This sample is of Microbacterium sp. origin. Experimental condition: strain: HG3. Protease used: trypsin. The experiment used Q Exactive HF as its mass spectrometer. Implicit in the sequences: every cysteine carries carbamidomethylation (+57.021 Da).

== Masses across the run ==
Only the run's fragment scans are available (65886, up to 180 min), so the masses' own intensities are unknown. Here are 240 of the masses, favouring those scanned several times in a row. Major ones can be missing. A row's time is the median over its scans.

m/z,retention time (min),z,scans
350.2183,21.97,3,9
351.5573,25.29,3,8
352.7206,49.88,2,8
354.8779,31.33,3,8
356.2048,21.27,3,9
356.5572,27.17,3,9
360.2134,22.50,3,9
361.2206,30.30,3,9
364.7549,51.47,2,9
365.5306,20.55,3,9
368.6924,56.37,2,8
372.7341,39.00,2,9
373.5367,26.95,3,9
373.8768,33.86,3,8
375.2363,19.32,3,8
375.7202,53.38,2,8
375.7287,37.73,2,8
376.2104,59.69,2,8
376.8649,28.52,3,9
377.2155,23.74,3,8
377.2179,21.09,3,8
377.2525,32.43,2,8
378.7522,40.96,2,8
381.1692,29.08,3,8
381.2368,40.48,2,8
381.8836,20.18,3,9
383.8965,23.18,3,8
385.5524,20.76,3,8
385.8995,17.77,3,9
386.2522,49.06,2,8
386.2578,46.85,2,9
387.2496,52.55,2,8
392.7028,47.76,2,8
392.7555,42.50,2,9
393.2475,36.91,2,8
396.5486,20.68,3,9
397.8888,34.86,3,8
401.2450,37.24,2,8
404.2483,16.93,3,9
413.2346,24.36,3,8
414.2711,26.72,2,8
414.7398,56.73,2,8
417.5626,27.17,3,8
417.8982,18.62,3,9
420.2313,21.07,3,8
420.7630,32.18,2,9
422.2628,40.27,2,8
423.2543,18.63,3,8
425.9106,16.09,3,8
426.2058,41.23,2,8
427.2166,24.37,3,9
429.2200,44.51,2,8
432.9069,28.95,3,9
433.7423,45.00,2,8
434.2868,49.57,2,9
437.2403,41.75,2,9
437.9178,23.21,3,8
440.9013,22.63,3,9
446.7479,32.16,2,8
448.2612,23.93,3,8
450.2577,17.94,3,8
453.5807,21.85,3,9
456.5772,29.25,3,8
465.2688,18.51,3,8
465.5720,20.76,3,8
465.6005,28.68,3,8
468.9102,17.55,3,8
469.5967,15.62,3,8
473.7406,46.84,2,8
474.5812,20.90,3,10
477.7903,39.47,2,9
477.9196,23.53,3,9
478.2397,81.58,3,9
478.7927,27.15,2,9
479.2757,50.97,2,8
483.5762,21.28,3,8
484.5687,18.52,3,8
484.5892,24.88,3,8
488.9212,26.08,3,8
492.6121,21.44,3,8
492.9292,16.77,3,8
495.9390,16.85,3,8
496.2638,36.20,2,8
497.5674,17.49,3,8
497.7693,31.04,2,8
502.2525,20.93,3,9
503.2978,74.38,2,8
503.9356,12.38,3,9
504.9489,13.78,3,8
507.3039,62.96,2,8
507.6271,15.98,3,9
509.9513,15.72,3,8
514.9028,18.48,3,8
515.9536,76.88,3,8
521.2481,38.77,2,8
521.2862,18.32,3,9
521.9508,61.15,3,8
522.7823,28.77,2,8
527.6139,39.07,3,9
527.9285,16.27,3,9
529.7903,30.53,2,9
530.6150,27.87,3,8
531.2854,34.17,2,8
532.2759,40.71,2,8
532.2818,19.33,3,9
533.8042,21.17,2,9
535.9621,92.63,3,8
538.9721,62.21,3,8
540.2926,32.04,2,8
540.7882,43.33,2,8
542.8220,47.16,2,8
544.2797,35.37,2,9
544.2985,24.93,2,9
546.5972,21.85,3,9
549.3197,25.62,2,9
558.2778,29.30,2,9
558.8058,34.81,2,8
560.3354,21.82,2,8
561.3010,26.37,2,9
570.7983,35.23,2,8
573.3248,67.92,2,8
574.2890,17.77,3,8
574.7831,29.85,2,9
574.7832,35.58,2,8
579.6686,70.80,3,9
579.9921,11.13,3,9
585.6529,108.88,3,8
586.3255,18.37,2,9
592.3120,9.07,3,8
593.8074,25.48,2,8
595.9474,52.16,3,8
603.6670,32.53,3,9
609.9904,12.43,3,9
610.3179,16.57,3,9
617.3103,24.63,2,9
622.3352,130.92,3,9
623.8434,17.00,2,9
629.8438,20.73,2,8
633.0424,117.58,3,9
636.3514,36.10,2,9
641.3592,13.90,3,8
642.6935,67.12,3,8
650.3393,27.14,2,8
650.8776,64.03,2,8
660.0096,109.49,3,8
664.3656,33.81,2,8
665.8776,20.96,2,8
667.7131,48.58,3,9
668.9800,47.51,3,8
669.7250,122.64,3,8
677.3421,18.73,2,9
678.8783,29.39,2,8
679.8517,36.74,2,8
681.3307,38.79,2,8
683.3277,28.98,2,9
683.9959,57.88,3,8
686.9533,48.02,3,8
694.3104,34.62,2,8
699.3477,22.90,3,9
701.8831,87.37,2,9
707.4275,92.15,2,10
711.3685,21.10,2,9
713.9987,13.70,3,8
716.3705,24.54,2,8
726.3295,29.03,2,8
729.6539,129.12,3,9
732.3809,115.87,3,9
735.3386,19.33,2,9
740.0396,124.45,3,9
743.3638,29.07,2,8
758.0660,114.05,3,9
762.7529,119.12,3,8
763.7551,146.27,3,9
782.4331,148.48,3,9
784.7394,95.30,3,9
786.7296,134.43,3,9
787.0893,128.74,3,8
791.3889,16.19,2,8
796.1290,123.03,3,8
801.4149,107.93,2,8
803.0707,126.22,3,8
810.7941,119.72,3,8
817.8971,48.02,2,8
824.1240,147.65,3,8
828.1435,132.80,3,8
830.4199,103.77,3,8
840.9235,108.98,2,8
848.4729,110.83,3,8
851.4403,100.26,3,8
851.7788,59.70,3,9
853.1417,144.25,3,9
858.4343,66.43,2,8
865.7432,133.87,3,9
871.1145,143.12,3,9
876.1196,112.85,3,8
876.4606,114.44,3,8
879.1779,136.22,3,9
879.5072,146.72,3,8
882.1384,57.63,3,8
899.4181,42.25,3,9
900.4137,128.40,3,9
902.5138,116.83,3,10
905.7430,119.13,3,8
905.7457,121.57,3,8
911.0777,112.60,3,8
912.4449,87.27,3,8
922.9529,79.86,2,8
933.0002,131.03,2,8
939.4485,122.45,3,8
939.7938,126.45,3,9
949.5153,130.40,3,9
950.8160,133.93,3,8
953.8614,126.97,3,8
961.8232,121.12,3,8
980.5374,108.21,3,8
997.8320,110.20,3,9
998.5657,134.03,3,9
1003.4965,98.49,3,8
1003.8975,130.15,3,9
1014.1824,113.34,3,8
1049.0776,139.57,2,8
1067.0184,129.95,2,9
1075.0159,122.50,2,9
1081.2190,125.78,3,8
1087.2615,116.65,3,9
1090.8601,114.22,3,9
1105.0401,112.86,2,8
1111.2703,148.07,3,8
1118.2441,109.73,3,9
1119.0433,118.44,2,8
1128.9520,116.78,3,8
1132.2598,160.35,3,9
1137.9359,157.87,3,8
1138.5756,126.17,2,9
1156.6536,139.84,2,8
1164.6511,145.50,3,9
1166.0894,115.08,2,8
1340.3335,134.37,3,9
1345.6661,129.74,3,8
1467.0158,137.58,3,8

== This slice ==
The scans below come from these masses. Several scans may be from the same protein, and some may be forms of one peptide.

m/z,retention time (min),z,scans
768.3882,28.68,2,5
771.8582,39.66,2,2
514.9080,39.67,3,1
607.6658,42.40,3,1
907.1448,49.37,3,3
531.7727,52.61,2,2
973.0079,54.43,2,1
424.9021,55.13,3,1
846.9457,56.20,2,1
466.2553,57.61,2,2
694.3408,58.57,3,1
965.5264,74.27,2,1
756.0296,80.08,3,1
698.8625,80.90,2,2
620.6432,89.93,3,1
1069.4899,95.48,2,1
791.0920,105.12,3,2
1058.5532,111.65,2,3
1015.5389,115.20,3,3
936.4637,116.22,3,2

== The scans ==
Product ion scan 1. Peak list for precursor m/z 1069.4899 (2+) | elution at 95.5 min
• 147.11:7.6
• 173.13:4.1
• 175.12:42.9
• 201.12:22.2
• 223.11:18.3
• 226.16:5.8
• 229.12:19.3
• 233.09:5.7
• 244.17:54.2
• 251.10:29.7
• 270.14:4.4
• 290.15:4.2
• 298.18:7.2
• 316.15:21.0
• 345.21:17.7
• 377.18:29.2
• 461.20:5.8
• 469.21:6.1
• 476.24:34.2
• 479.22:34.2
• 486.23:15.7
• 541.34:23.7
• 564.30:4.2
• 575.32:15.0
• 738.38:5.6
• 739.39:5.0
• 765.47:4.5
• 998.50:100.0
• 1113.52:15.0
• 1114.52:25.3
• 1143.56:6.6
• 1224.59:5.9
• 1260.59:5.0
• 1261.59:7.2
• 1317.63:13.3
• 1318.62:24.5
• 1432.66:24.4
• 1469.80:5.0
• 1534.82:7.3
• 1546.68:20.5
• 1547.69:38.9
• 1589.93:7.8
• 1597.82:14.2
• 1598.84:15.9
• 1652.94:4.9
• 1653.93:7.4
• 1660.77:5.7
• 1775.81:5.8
Likeliest peptide: YSIDIDNGFDPYYVVSDR
Chance of being right: 0.99
Alternatives: none close
Assigned peaks: 173.13 -> int SI-28 | 175.12 -> y1 | 201.12 -> int SI | 223.11 -> a2 | 229.12 -> int ID | 233.09 -> b2-18 | 251.10 -> b2 | 290.15 -> y2 | 316.15 -> int SID | 377.18 -> y3 | 461.20 -> b4-18 | 476.24 -> y4 | 479.22 -> b4 | 575.32 -> y5 | 738.38 -> y6 | 998.50 -> y8 | 1113.52 -> y9 | 1260.59 -> y10 | 1261.59 -> y10 13C | 1317.63 -> y11 | 1546.68 -> y13

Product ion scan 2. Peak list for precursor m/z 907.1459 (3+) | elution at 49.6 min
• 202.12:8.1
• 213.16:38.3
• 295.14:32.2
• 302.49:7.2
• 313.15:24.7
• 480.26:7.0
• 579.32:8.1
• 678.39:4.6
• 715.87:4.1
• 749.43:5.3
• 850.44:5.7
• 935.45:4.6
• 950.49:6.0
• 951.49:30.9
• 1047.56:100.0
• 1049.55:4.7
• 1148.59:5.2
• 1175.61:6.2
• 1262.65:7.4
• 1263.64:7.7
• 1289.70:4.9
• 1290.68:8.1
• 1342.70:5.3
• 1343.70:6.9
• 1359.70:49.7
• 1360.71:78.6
Likeliest peptide: VIVNTDAHTPVAAAPSQPSNAVVAYAR
Chance of being right: 0.99
Alternatives: none close
Assigned peaks: 213.16 -> b2 | 295.14 -> int PSQ-18 | 313.15 -> int PSQ | 480.26 -> y4 | 579.32 -> y5 | 678.39 -> y6 | 715.87 -> y14^2 | 749.43 -> y7 | 850.44 -> b8 | 950.49 -> y9 | 951.49 -> b9 | 1047.56 -> y10 | 1175.61 -> y11 | 1262.65 -> y12 | 1263.64 -> y12 13C | 1289.70 -> b13 | 1342.70 -> b14-18 | 1343.70 -> b14-17 | 1359.70 -> y13 | 1360.71 -> b14

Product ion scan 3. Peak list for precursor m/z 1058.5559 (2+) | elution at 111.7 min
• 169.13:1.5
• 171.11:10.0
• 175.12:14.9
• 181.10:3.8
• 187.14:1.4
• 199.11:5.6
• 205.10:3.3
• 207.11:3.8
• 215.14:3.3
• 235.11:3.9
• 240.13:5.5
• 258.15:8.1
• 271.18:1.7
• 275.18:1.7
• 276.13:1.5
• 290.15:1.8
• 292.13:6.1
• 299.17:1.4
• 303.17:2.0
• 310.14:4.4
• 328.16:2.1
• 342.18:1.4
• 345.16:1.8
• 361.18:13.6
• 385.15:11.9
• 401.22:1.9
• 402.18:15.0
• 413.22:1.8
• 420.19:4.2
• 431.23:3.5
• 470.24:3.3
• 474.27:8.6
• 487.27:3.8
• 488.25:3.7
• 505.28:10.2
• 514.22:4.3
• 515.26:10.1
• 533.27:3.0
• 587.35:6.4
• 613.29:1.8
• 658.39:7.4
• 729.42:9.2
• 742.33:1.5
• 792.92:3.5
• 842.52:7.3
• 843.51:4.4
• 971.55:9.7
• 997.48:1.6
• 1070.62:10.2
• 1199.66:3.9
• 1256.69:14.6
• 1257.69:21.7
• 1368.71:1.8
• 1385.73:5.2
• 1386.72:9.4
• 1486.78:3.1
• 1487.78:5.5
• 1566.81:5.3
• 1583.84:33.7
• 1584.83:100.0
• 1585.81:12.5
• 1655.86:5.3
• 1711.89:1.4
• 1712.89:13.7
Likeliest peptide: GLSFGAPTEGEVELAALIADR
Chance of being right: 0.90
Alternatives: none close
Assigned peaks: 171.11 -> b2 | 175.12 -> y1 | 240.13 -> b3-18 | 258.15 -> b3 | 276.13 -> int FGA | 290.15 -> y2 | 292.13 -> int SFG | 361.18 -> y3 | 474.27 -> y4 | 505.28 -> a6 | 514.22 -> int PTEGE | 515.26 -> b6-18 | 533.27 -> b6 | 587.35 -> y5 | 658.39 -> y6 | 729.42 -> y7 | 842.52 -> y8 | 971.55 -> y9 | 1070.62 -> y10 | 1199.66 -> y11 | 1256.69 -> y12 | 1257.69 -> y12 13C | 1368.71 -> y13-17 | 1385.73 -> y13 | 1486.78 -> y14 | 1487.78 -> y14 13C | 1566.81 -> y15-17 | 1583.84 -> y15 | 1711.89 -> y17

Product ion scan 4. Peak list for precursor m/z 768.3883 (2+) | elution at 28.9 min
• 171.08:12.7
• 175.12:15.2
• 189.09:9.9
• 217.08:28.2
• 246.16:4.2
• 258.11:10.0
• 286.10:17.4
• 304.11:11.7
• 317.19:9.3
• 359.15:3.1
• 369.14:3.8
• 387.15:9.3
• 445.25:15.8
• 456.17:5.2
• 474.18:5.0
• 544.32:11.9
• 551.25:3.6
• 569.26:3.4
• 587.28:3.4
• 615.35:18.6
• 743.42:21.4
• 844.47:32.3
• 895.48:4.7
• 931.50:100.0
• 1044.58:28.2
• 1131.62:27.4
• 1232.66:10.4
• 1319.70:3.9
Likeliest peptide: TDSTSLSTQAVQAAR
Chance of being right: 0.99
Alternatives: none close
Assigned peaks: 175.12 -> y1 | 189.09 -> a2 | 217.08 -> b2 | 246.16 -> y2 | 286.10 -> b3-18 | 304.11 -> b3 | 317.19 -> y3 | 387.15 -> b4-18 | 445.25 -> y4 | 474.18 -> b5-18 | 544.32 -> y5 | 587.28 -> b6-18 | 615.35 -> y6 | 743.42 -> y7 | 844.47 -> y8 | 931.50 -> y9 | 1044.58 -> y10 | 1131.62 -> y11 | 1232.66 -> y12 | 1319.70 -> y13

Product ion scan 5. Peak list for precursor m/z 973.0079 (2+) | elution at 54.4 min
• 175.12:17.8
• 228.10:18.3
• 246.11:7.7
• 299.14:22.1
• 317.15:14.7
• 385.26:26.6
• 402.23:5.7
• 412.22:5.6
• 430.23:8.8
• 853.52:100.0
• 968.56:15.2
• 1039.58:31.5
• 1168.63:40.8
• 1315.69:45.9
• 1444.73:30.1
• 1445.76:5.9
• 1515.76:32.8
Likeliest peptide: ASSALAEFEADPVSGKPIR
Chance of being right: 0.99
Alternatives: none close
Assigned peaks: 175.12 -> y1 | 228.10 -> b3-18 | 246.11 -> b3 | 299.14 -> b4-18 | 317.15 -> b4 | 385.26 -> y3 | 402.23 -> a5 | 412.22 -> b5-18 | 430.23 -> b5 | 853.52 -> y8 | 968.56 -> y9 | 1039.58 -> y10 | 1168.63 -> y11 | 1315.69 -> y12 | 1444.73 -> y13 | 1515.76 -> y14

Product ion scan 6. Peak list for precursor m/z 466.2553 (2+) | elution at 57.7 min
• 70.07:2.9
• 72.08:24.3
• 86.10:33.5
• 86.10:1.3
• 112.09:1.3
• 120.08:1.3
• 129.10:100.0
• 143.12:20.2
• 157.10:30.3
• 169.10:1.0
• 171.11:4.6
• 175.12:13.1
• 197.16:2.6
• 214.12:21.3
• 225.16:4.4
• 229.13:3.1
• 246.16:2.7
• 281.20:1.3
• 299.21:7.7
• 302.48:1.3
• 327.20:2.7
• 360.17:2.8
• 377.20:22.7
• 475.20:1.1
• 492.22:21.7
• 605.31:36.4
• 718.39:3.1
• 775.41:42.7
Likeliest peptide: GVGLLDMAR
Chance of being right: 0.99
Alternatives: none close
Assigned peaks: 72.08 -> V immonium | 86.10 -> L/I immonium | 112.09 -> R-17 immonium | 129.10 -> a2 | 143.12 -> int GL-28 | 157.10 -> b2 | 171.11 -> int GL | 175.12 -> y1 | 214.12 -> b3 | 229.13 -> y2-17 | 246.16 -> y2 | 299.21 -> a4 | 327.20 -> b4 | 360.17 -> y3-17 | 377.20 -> y3 | 475.20 -> y4-17 | 492.22 -> y4 | 605.31 -> y5 | 718.39 -> y6 | 775.41 -> y7

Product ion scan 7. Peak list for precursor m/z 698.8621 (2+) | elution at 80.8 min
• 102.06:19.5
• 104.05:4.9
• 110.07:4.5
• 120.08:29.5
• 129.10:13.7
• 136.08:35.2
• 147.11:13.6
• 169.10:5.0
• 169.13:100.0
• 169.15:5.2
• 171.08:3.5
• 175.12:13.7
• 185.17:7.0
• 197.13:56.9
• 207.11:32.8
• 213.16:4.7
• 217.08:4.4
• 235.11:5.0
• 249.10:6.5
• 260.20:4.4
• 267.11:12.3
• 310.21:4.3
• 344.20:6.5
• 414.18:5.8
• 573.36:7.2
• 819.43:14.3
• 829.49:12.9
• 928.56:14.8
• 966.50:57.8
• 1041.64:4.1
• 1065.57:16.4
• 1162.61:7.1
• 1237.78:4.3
Likeliest peptide: YAPVFMDEALIK
Chance of being right: 0.99
Alternatives: none close
Assigned peaks: 102.06 -> E immonium | 104.05 -> M immonium | 120.08 -> F immonium | 129.10 -> y1-18 | 136.08 -> Y immonium | 147.11 -> y1 | 169.10 -> int AP | 169.13 -> int PV-28 | 197.13 -> int PV | 207.11 -> a2 | 235.11 -> b2 | 260.20 -> y2 | 344.20 -> int PVF | 573.36 -> y5 | 819.43 -> y7 | 966.50 -> y8 | 1065.57 -> y9 | 1162.61 -> y10

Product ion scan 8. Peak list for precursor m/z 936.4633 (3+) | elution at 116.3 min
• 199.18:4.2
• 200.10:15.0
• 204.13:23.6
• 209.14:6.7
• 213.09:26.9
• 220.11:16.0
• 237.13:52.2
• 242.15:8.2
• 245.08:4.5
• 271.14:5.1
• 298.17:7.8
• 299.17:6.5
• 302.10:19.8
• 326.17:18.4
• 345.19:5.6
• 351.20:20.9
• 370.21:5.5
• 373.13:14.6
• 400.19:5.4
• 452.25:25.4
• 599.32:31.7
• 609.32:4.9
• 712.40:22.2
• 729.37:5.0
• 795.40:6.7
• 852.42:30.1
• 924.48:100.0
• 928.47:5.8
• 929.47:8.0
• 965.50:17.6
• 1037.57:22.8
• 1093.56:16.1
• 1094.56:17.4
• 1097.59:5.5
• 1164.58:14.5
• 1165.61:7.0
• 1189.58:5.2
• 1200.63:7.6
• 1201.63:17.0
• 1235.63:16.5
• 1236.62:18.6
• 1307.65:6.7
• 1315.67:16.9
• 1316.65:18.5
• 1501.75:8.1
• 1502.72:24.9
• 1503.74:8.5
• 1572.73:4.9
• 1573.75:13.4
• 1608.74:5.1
Likeliest peptide: VHPAGFWGLQAAAGEDYLPDIFTFGK
Chance of being right: 0.99
Alternatives: none close
Assigned peaks: 200.10 -> int QA | 204.13 -> y2 | 209.14 -> a2 | 213.09 -> int PD | 237.13 -> b2 | 242.15 -> int LQ | 245.08 -> int ED | 271.14 -> int QAA | 299.17 -> int GLQ | 302.10 -> int GED | 326.17 -> int LPD | 351.20 -> y3 | 370.21 -> int GLQA | 373.13 -> int AGED | 452.25 -> y4 | 599.32 -> y5 | 609.32 -> b6 | 712.40 -> y6 | 795.40 -> b7 | 852.42 -> b8 | 924.48 -> y8 | 965.50 -> b9 | 1037.57 -> y9 | 1093.56 -> b10 | 1094.56 -> b10 13C | 1200.63 -> y10 | 1235.63 -> b12 | 1315.67 -> y11

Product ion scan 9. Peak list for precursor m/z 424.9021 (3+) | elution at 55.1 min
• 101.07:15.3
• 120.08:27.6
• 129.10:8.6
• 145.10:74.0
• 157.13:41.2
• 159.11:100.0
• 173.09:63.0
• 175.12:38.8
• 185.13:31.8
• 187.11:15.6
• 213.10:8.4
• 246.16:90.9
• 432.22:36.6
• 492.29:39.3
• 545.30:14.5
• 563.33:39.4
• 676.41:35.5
Likeliest peptide: SVLASAAQLADAR
Chance of being right: 0.90
Alternatives: none close
Assigned peaks: 101.07 -> Q immonium | 157.13 -> int LA-28 | 159.11 -> a2 | 175.12 -> y1 | 185.13 -> int LA | 187.11 -> b2 | 246.16 -> y2 | 432.22 -> y4 | 545.30 -> y5

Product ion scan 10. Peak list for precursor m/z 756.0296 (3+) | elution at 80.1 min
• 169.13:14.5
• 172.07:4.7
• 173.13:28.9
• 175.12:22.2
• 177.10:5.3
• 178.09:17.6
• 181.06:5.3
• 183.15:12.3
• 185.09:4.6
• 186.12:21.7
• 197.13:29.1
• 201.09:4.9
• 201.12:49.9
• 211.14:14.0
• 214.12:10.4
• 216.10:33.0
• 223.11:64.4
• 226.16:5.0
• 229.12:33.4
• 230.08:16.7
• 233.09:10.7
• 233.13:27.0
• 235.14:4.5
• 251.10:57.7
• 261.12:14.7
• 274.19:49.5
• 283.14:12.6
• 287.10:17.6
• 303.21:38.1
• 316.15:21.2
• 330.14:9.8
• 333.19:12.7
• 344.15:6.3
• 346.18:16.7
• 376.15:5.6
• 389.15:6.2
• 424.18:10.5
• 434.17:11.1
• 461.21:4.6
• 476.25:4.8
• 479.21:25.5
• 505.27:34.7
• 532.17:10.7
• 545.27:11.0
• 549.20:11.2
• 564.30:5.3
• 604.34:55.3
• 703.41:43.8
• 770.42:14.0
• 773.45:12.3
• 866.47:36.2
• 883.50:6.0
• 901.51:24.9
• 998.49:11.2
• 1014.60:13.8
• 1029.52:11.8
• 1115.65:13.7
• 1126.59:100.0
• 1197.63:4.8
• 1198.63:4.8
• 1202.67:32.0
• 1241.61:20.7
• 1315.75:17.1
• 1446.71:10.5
Compared with scan 1, this peptide measures about 128.10 Da heavier. The peaks in common include scan 1's b2 and b4. Moved by the same mass: that scan's y1 to 303.21 (y2 here), y3 to 505.27 (y4 here), y4 to 604.34 (y5 here), y5 to 703.41 (y6 here), y6 to 866.47 (y7 here).
Likeliest peptide: YSIDIDNGFDPYYVVSDRK
Chance of being right: 0.99
Alternatives: none close
Assigned peaks: 172.07 -> int NG | 173.13 -> int SI-28 | 201.12 -> int SI | 223.11 -> a2 | 229.12 -> int ID | 230.08 -> int DN | 233.09 -> b2-18 | 233.13 -> int PY-28 | 251.10 -> b2 | 261.12 -> int PY | 287.10 -> int DNG | 303.21 -> y2 | 316.15 -> int SID | 344.15 -> int DID | 346.18 -> b3-18 | 376.15 -> int DPY | 424.18 -> int PYY | 434.17 -> int DNGF | 461.21 -> b4-18 | 479.21 -> b4 | 505.27 -> y4 | 604.34 -> y5 | 703.41 -> y6 | 866.47 -> y7 | 1126.59 -> y9 | 1241.61 -> y10

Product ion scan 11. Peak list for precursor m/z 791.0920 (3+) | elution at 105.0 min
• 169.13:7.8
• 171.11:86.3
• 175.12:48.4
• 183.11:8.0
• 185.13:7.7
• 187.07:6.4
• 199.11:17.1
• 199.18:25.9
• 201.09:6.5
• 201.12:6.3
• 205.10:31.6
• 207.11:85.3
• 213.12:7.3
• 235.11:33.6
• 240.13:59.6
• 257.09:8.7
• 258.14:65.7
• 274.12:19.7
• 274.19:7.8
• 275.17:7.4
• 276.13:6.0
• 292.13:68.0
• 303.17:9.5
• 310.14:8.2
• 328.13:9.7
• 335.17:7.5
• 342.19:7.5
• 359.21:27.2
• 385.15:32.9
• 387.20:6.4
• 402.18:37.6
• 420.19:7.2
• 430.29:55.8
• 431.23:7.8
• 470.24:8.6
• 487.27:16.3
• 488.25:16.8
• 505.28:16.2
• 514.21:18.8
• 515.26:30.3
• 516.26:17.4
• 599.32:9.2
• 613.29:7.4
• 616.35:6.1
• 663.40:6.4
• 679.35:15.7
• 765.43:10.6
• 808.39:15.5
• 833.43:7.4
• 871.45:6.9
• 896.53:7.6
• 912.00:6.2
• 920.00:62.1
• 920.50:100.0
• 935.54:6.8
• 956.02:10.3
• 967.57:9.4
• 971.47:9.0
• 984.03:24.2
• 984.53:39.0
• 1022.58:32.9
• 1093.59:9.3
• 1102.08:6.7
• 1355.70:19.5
Relative to scan 3, this peptide measures about 255.16 Da heavier. Shared peaks include that scan's b2, b3 and y1.
Likeliest peptide: GLSFGAPTEGEVELAALIADRVR
Chance of being right: 0.90
Alternatives: none close
Assigned peaks: 171.11 -> b2 | 175.12 -> y1 | 240.13 -> b3-18 | 258.14 -> b3 | 274.12 -> int SFG-18 | 274.19 -> y2 | 276.13 -> int FGA | 292.13 -> int SFG | 387.20 -> b4-18 | 430.29 -> y3 | 514.21 -> int PTEGE | 515.26 -> b6-18 | 599.32 -> y5-17 | 613.29 -> int PTEGEV | 663.40 -> y12^2 | 896.53 -> y8-17 | 920.00 -> y17^2 | 920.50 -> y17^2 13C | 967.57 -> y9-17 | 984.03 -> y19^2 | 984.53 -> y19^2 13C

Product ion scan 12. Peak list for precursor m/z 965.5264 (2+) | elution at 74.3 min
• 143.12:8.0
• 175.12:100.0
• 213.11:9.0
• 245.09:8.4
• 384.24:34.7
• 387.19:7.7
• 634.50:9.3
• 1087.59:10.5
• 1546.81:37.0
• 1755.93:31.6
Likeliest peptide: GIGRPSTFASIPETILDR
Chance of being right: 0.60
Alternatives: none close
Assigned peaks: 143.12 -> a2 | 175.12 -> y1 | 384.24 -> b4 | 1087.59 -> b11 | 1546.81 -> y14 | 1755.93 -> b17

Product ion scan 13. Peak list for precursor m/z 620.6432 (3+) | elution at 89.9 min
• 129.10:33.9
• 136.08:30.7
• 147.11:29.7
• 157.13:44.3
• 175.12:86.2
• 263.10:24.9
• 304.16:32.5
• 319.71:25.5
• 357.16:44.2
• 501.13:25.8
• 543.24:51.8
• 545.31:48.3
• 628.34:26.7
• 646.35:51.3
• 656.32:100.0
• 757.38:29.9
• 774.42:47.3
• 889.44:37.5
Likeliest peptide: IPGMAWPAFDQTQLER
Chance of being right: 0.90
Alternatives: none close
Assigned peaks: 175.12 -> y1 | 263.10 -> int FD | 304.16 -> y2 | 357.16 -> int PGMA | 543.24 -> int PGMAW | 545.31 -> y4 | 628.34 -> y5-18 | 646.35 -> y5 | 656.32 -> b6 | 757.38 -> y6-17 | 774.42 -> y6 | 889.44 -> y7

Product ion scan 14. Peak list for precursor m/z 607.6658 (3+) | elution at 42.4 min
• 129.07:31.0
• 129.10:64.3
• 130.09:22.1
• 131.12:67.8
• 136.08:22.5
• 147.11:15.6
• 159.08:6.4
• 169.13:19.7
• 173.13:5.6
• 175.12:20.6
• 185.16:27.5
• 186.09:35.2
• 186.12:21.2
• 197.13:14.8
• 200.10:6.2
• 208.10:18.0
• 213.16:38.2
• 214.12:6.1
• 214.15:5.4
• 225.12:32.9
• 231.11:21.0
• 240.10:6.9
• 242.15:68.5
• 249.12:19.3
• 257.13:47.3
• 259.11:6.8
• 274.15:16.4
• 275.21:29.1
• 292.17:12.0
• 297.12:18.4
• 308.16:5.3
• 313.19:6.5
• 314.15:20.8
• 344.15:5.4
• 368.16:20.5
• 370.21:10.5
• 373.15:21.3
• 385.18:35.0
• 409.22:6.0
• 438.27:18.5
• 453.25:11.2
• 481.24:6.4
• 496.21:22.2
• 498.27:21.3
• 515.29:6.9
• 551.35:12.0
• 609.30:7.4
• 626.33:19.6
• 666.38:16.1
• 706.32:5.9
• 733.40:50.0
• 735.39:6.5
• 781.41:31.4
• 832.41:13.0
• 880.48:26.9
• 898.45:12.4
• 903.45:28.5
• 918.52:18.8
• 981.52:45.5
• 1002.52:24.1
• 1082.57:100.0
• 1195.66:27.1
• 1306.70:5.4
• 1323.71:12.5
Likeliest peptide: IQAGQQITTVDDLYKK
Chance of being right: 0.99
Alternatives: none close
Assigned peaks: 129.10 -> y1-18 | 130.09 -> y1-17 | 136.08 -> Y immonium | 147.11 -> y1 | 214.15 -> a2 | 225.12 -> b2-17 | 242.15 -> b2 | 257.13 -> int QAG | 275.21 -> y2 | 313.19 -> b3 | 314.15 -> int GQQ | 344.15 -> int DDL | 370.21 -> b4 | 385.18 -> int QAGQ | 438.27 -> y3 | 481.24 -> b5-17 | 498.27 -> b5 | 551.35 -> y4 | 609.30 -> b6-17 | 626.33 -> b6 | 666.38 -> y5 | 781.41 -> y6 | 880.48 -> y7 | 981.52 -> y8 | 1082.57 -> y9 | 1195.66 -> y10 | 1306.70 -> y11-17 | 1323.71 -> y11

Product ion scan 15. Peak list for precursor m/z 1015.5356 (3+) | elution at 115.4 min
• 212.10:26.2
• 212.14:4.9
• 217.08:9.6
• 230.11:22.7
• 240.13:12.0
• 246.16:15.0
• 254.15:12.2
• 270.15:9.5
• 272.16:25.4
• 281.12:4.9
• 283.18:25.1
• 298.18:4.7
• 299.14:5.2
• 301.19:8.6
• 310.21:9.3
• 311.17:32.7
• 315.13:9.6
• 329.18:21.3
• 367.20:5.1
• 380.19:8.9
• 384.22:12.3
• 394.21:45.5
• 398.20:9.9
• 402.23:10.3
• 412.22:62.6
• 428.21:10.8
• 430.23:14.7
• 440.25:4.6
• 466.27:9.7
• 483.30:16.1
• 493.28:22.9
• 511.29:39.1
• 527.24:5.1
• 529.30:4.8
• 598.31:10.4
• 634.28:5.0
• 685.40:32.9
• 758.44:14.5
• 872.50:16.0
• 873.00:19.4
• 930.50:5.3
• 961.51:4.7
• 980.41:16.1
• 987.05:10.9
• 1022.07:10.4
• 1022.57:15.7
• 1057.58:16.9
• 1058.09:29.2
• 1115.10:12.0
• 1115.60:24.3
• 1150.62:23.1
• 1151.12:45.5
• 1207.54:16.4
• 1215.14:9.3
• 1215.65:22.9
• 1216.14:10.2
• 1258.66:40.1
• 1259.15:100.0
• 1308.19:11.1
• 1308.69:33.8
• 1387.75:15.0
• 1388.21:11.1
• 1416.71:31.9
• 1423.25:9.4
Likeliest peptide: SLAGTVSEADAALDLDLLATRFEGPALATR
Chance of being right: 0.90
Alternatives: none close
Assigned peaks: 212.10 -> int AGT-18 | 230.11 -> int AGT | 254.15 -> b3-18 | 272.16 -> b3 | 301.19 -> a4 | 311.17 -> b4-18 | 329.18 -> b4 | 402.23 -> a5 | 412.22 -> b5-18 | 430.23 -> b5 | 511.29 -> b6-18 | 529.30 -> b6 | 598.31 -> b7-18 | 685.40 -> y7 | 758.44 -> y14^2 | 872.50 -> y16^2 | 873.00 -> y16^2 13C | 961.51 -> y9 | 1022.07 -> y19^2 | 1022.57 -> y19^2 13C | 1057.58 -> y20^2 | 1058.09 -> y20^2 13C | 1115.10 -> y21^2 | 1115.60 -> y21^2 13C | 1150.62 -> y22^2 | 1151.12 -> y22^2 13C | 1215.14 -> y23^2 | 1215.65 -> y23^2 13C | 1258.66 -> y24^2 | 1259.15 -> y24^2 13C | 1308.19 -> y25^2 | 1308.69 -> y25^2 13C

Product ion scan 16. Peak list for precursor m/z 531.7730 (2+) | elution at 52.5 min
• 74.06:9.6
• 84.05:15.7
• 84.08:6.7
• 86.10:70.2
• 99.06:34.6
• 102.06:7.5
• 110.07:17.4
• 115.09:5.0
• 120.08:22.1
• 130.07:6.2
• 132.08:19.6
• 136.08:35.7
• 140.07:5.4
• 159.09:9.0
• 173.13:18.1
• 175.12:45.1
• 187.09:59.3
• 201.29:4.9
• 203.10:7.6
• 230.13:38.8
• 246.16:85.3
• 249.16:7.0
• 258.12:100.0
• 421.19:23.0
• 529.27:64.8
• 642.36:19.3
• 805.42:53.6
Likeliest peptide: AWYIPADAR
Chance of being right: 0.99
Alternatives: none close
Assigned peaks: 86.10 -> L/I immonium | 136.08 -> Y immonium | 159.09 -> W immonium | 175.12 -> y1 | 230.13 -> a2 | 246.16 -> y2 | 258.12 -> b2 | 421.19 -> b3 | 529.27 -> y5 | 642.36 -> y6 | 805.42 -> y7

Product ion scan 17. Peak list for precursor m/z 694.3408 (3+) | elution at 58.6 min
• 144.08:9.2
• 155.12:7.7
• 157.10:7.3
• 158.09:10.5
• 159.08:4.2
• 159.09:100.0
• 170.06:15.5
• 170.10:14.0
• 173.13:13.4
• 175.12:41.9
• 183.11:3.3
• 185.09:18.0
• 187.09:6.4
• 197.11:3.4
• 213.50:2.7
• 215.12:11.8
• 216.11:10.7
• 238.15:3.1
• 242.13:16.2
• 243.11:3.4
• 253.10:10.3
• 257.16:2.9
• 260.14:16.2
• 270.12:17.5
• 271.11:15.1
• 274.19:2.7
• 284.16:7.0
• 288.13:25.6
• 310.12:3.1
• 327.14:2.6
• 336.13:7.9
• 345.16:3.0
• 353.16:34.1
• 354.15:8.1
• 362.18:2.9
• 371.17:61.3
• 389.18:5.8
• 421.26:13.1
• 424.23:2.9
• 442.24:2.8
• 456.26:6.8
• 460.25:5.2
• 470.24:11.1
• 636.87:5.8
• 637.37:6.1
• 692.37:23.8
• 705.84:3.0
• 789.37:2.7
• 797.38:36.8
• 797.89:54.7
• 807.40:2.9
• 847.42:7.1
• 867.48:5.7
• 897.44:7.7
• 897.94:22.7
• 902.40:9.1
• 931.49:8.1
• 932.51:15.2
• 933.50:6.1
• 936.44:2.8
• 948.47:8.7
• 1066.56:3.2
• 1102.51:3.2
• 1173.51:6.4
Likeliest peptide: WTTVPSPYGREDAAEFVR
Chance of being right: 0.99
Alternatives: none close
Assigned peaks: 157.10 -> int PS-28 | 158.09 -> y1-17 | 159.09 -> W immonium | 175.12 -> y1 | 185.09 -> int PS | 257.16 -> y2-17 | 260.14 -> a2 | 270.12 -> b2-18 | 274.19 -> y2 | 284.16 -> int VPS | 288.13 -> b2 | 371.17 -> b3-18 | 389.18 -> b3 | 421.26 -> y3 | 470.24 -> b4-18 | 692.37 -> y6 | 797.38 -> y14^2 | 797.89 -> y14^2 13C | 807.40 -> y7 | 897.44 -> y16^2 | 936.44 -> y8

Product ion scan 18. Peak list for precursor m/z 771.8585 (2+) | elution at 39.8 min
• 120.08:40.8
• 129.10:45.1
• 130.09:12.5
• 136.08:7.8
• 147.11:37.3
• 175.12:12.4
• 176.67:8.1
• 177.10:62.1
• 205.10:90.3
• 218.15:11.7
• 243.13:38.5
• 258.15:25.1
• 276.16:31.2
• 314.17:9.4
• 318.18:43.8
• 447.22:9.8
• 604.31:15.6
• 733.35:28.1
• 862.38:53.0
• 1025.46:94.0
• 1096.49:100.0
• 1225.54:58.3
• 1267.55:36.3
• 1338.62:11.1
Likeliest peptide: GFLEAYEEGRDEK
Chance of being right: 0.99
Alternatives: none close
Assigned peaks: 120.08 -> F immonium | 129.10 -> y1-18 | 130.09 -> y1-17 | 136.08 -> Y immonium | 147.11 -> y1 | 177.10 -> a2 | 205.10 -> b2 | 243.13 -> int LE | 258.15 -> y2-18 | 276.16 -> y2 | 314.17 -> int LEA | 318.18 -> b3 | 447.22 -> b4 | 604.31 -> y5 | 733.35 -> y6 | 862.38 -> y7 | 1025.46 -> y8 | 1096.49 -> y9 | 1225.54 -> y10 | 1267.55 -> b11 | 1338.62 -> y11

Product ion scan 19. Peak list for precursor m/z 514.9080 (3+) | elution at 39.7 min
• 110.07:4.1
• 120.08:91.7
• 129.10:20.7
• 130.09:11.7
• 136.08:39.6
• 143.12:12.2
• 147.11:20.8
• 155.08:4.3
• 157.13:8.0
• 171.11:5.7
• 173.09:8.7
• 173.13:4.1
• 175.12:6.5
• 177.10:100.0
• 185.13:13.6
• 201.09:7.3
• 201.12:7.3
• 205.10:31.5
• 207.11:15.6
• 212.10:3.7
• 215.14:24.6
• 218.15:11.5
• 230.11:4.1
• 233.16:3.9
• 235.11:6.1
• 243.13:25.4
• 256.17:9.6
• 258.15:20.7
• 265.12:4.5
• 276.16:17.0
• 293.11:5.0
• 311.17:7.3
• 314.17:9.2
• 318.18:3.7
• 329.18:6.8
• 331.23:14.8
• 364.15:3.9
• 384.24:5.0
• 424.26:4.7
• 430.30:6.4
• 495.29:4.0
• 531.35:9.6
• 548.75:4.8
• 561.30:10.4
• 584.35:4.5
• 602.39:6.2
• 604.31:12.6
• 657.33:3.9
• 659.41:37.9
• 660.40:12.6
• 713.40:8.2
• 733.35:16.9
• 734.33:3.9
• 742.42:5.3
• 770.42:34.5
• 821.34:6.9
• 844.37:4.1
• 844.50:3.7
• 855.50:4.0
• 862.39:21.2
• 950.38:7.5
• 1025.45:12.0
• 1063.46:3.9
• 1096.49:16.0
Same neutral mass as scan 18, at another charge and at about the same time. Recurring here: scan 18's b3, y1, y2, y5, y6, y7, y8 and y9.
Likeliest peptide: GFLEAYEEGRDEK
Chance of being right: 0.99
Alternatives: none close
Assigned peaks: 120.08 -> F immonium | 129.10 -> y1-18 | 130.09 -> y1-17 | 136.08 -> Y immonium | 147.11 -> y1 | 173.09 -> int EA-28 | 177.10 -> a2 | 201.09 -> int EA | 205.10 -> b2 | 207.11 -> int AY-28 | 215.14 -> int LE-28 | 235.11 -> int AY | 243.13 -> int LE | 258.15 -> y2-18 | 265.12 -> int YE-28 | 276.16 -> y2 | 293.11 -> int YE | 314.17 -> int LEA | 318.18 -> b3 | 364.15 -> int EAY | 548.75 -> y9^2 | 604.31 -> y5 | 733.35 -> y6 | 862.39 -> y7 | 1025.45 -> y8 | 1096.49 -> y9
Further peaks fit a co-eluting peptide: LNRVTEGLGATVLAK (3+), giving 218.15 -> y2 | 331.23 -> y3 | 384.24 -> b3 | 430.30 -> y4 | 531.35 -> y5 | 584.35 -> b5 | 602.39 -> y6 | 659.41 -> y7 | 713.40 -> b6 | 770.42 -> b7

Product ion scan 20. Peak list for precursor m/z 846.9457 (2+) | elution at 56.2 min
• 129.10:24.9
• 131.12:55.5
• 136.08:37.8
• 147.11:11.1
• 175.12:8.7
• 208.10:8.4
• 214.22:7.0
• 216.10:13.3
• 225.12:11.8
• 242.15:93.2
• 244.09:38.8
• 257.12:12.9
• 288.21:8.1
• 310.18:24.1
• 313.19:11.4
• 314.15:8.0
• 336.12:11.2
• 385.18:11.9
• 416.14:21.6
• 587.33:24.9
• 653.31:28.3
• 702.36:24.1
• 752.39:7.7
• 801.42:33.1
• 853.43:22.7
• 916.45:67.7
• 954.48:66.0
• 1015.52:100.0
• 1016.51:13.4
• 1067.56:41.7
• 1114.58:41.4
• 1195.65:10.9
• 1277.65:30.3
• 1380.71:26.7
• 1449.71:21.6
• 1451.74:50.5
Relative to scan 14, the neutral mass is about 128.10 Da lighter. The peaks in common include that scan's b2, b3 and y1. Shifted by that mass: scan 14's y3 to 310.18 (y2 here), y6 to 653.31 (y5 here), y7 to 752.39 (y6 here), y8 to 853.43 (y7 here), y9 to 954.48 (y8 here).
Likeliest peptide: IQAGQQITTVDDLYK
Chance of being right: 0.99
Alternatives: none close
Assigned peaks: 129.10 -> y1-18 | 136.08 -> Y immonium | 147.11 -> y1 | 225.12 -> b2-17 | 242.15 -> b2 | 257.12 -> int QQ | 310.18 -> y2 | 313.19 -> b3 | 314.15 -> int GQQ | 385.18 -> int QAGQ | 653.31 -> y5 | 752.39 -> y6 | 853.43 -> y7 | 954.48 -> y8 | 1067.56 -> y9 | 1380.71 -> y12 | 1451.74 -> y13
Further peaks fit a co-eluting peptide: NEGDYVVDVDNVAGAR (2+), giving 175.12 -> y1 | 244.09 -> b2 | 416.14 -> b4 | 587.33 -> y6 | 702.36 -> y7 | 801.42 -> y8 | 916.45 -> y9 | 1015.52 -> y10 | 1277.65 -> y12

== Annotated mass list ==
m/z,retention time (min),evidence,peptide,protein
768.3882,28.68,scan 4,TDSTSLSTQAVQAAR,DNA topoisomerase 1 (A0A4Y4B4J7)
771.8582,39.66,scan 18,GFLEAYEEGRDEK,DNA topoisomerase 1 (A0A4Y4B4J7)
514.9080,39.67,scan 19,GFLEAYEEGRDEK,DNA topoisomerase 1 (A0A4Y4B4J7)
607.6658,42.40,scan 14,IQAGQQITTVDDLYKK,AAA family ATPase (A0ACD4B231)
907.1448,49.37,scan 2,VIVNTDAHTPVAAAPSQPSNAVVAYAR,-
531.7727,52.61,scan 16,AWYIPADAR,AAA family ATPase (A0ACD4B231)
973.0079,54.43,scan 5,ASSALAEFEADPVSGKPIR,DNA topoisomerase 1 (A0A4Y4B4J7)
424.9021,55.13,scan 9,SVLASAAQLADAR,-
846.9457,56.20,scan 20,IQAGQQITTVDDLYK,AAA family ATPase (A0ACD4B231)
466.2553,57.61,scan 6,GVGLLDMAR,Gfo/Idh/MocA family oxidoreductase (A0AAJ5V989)
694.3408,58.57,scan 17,WTTVPSPYGREDAAEFVR,-
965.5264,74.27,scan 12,GIGRPSTFASIPETILDR (uncertain),"DNA topoisomerase 1 (A0A4Y4B4J7), if the peptide is right"
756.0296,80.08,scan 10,YSIDIDNGFDPYYVVSDRK,DNA topoisomerase 1 (A0A4Y4B4J7)
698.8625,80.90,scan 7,YAPVFMDEALIK,AAA family ATPase (A0ACD4B231)
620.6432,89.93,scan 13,IPGMAWPAFDQTQLER,Dipeptidase (A0A4Y4B359)
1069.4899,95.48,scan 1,YSIDIDNGFDPYYVVSDR,DNA topoisomerase 1 (A0A4Y4B4J7)
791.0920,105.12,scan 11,GLSFGAPTEGEVELAALIADRVR,"Glutamate-1-semialdehyde 2,1-aminomutase (A0ACD4B5E0)"
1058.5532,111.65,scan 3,GLSFGAPTEGEVELAALIADR,"Glutamate-1-semialdehyde 2,1-aminomutase (A0ACD4B5E0)"
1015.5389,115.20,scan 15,SLAGTVSEADAALDLDLLATRFEGPALATR,-
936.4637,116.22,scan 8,VHPAGFWGLQAAAGEDYLPDIFTFGK,"a variant or close relative of Glutamate-1-semialdehyde 2,1-aminomutase (A0ACD4B5E0)"

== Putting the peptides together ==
- Scans 1, 4, 5, 10, 18 and 19: 5 peptides of DNA topoisomerase 1 (topA_1, A0A4Y4B4J7, Microbacterium maritypicum). These scans cover residues 56-74, 322-336, 440-452 and 817-835 of its 953 residues. Scan 12 may belong here too.
- Scans 3, 8 and 11: 3 peptides of Glutamate-1-semialdehyde 2,1-aminomutase (NMQ05_16285, A0ACD4B5E0, Microbacterium maritypicum) or of its close relatives.
- Scans 7, 14, 16 and 20: 4 peptides of AAA family ATPase (NMQ05_09970, A0ACD4B231, Microbacterium maritypicum). These scans cover residues 145-153, 227-242 and 1045-1056 of its 1119 residues.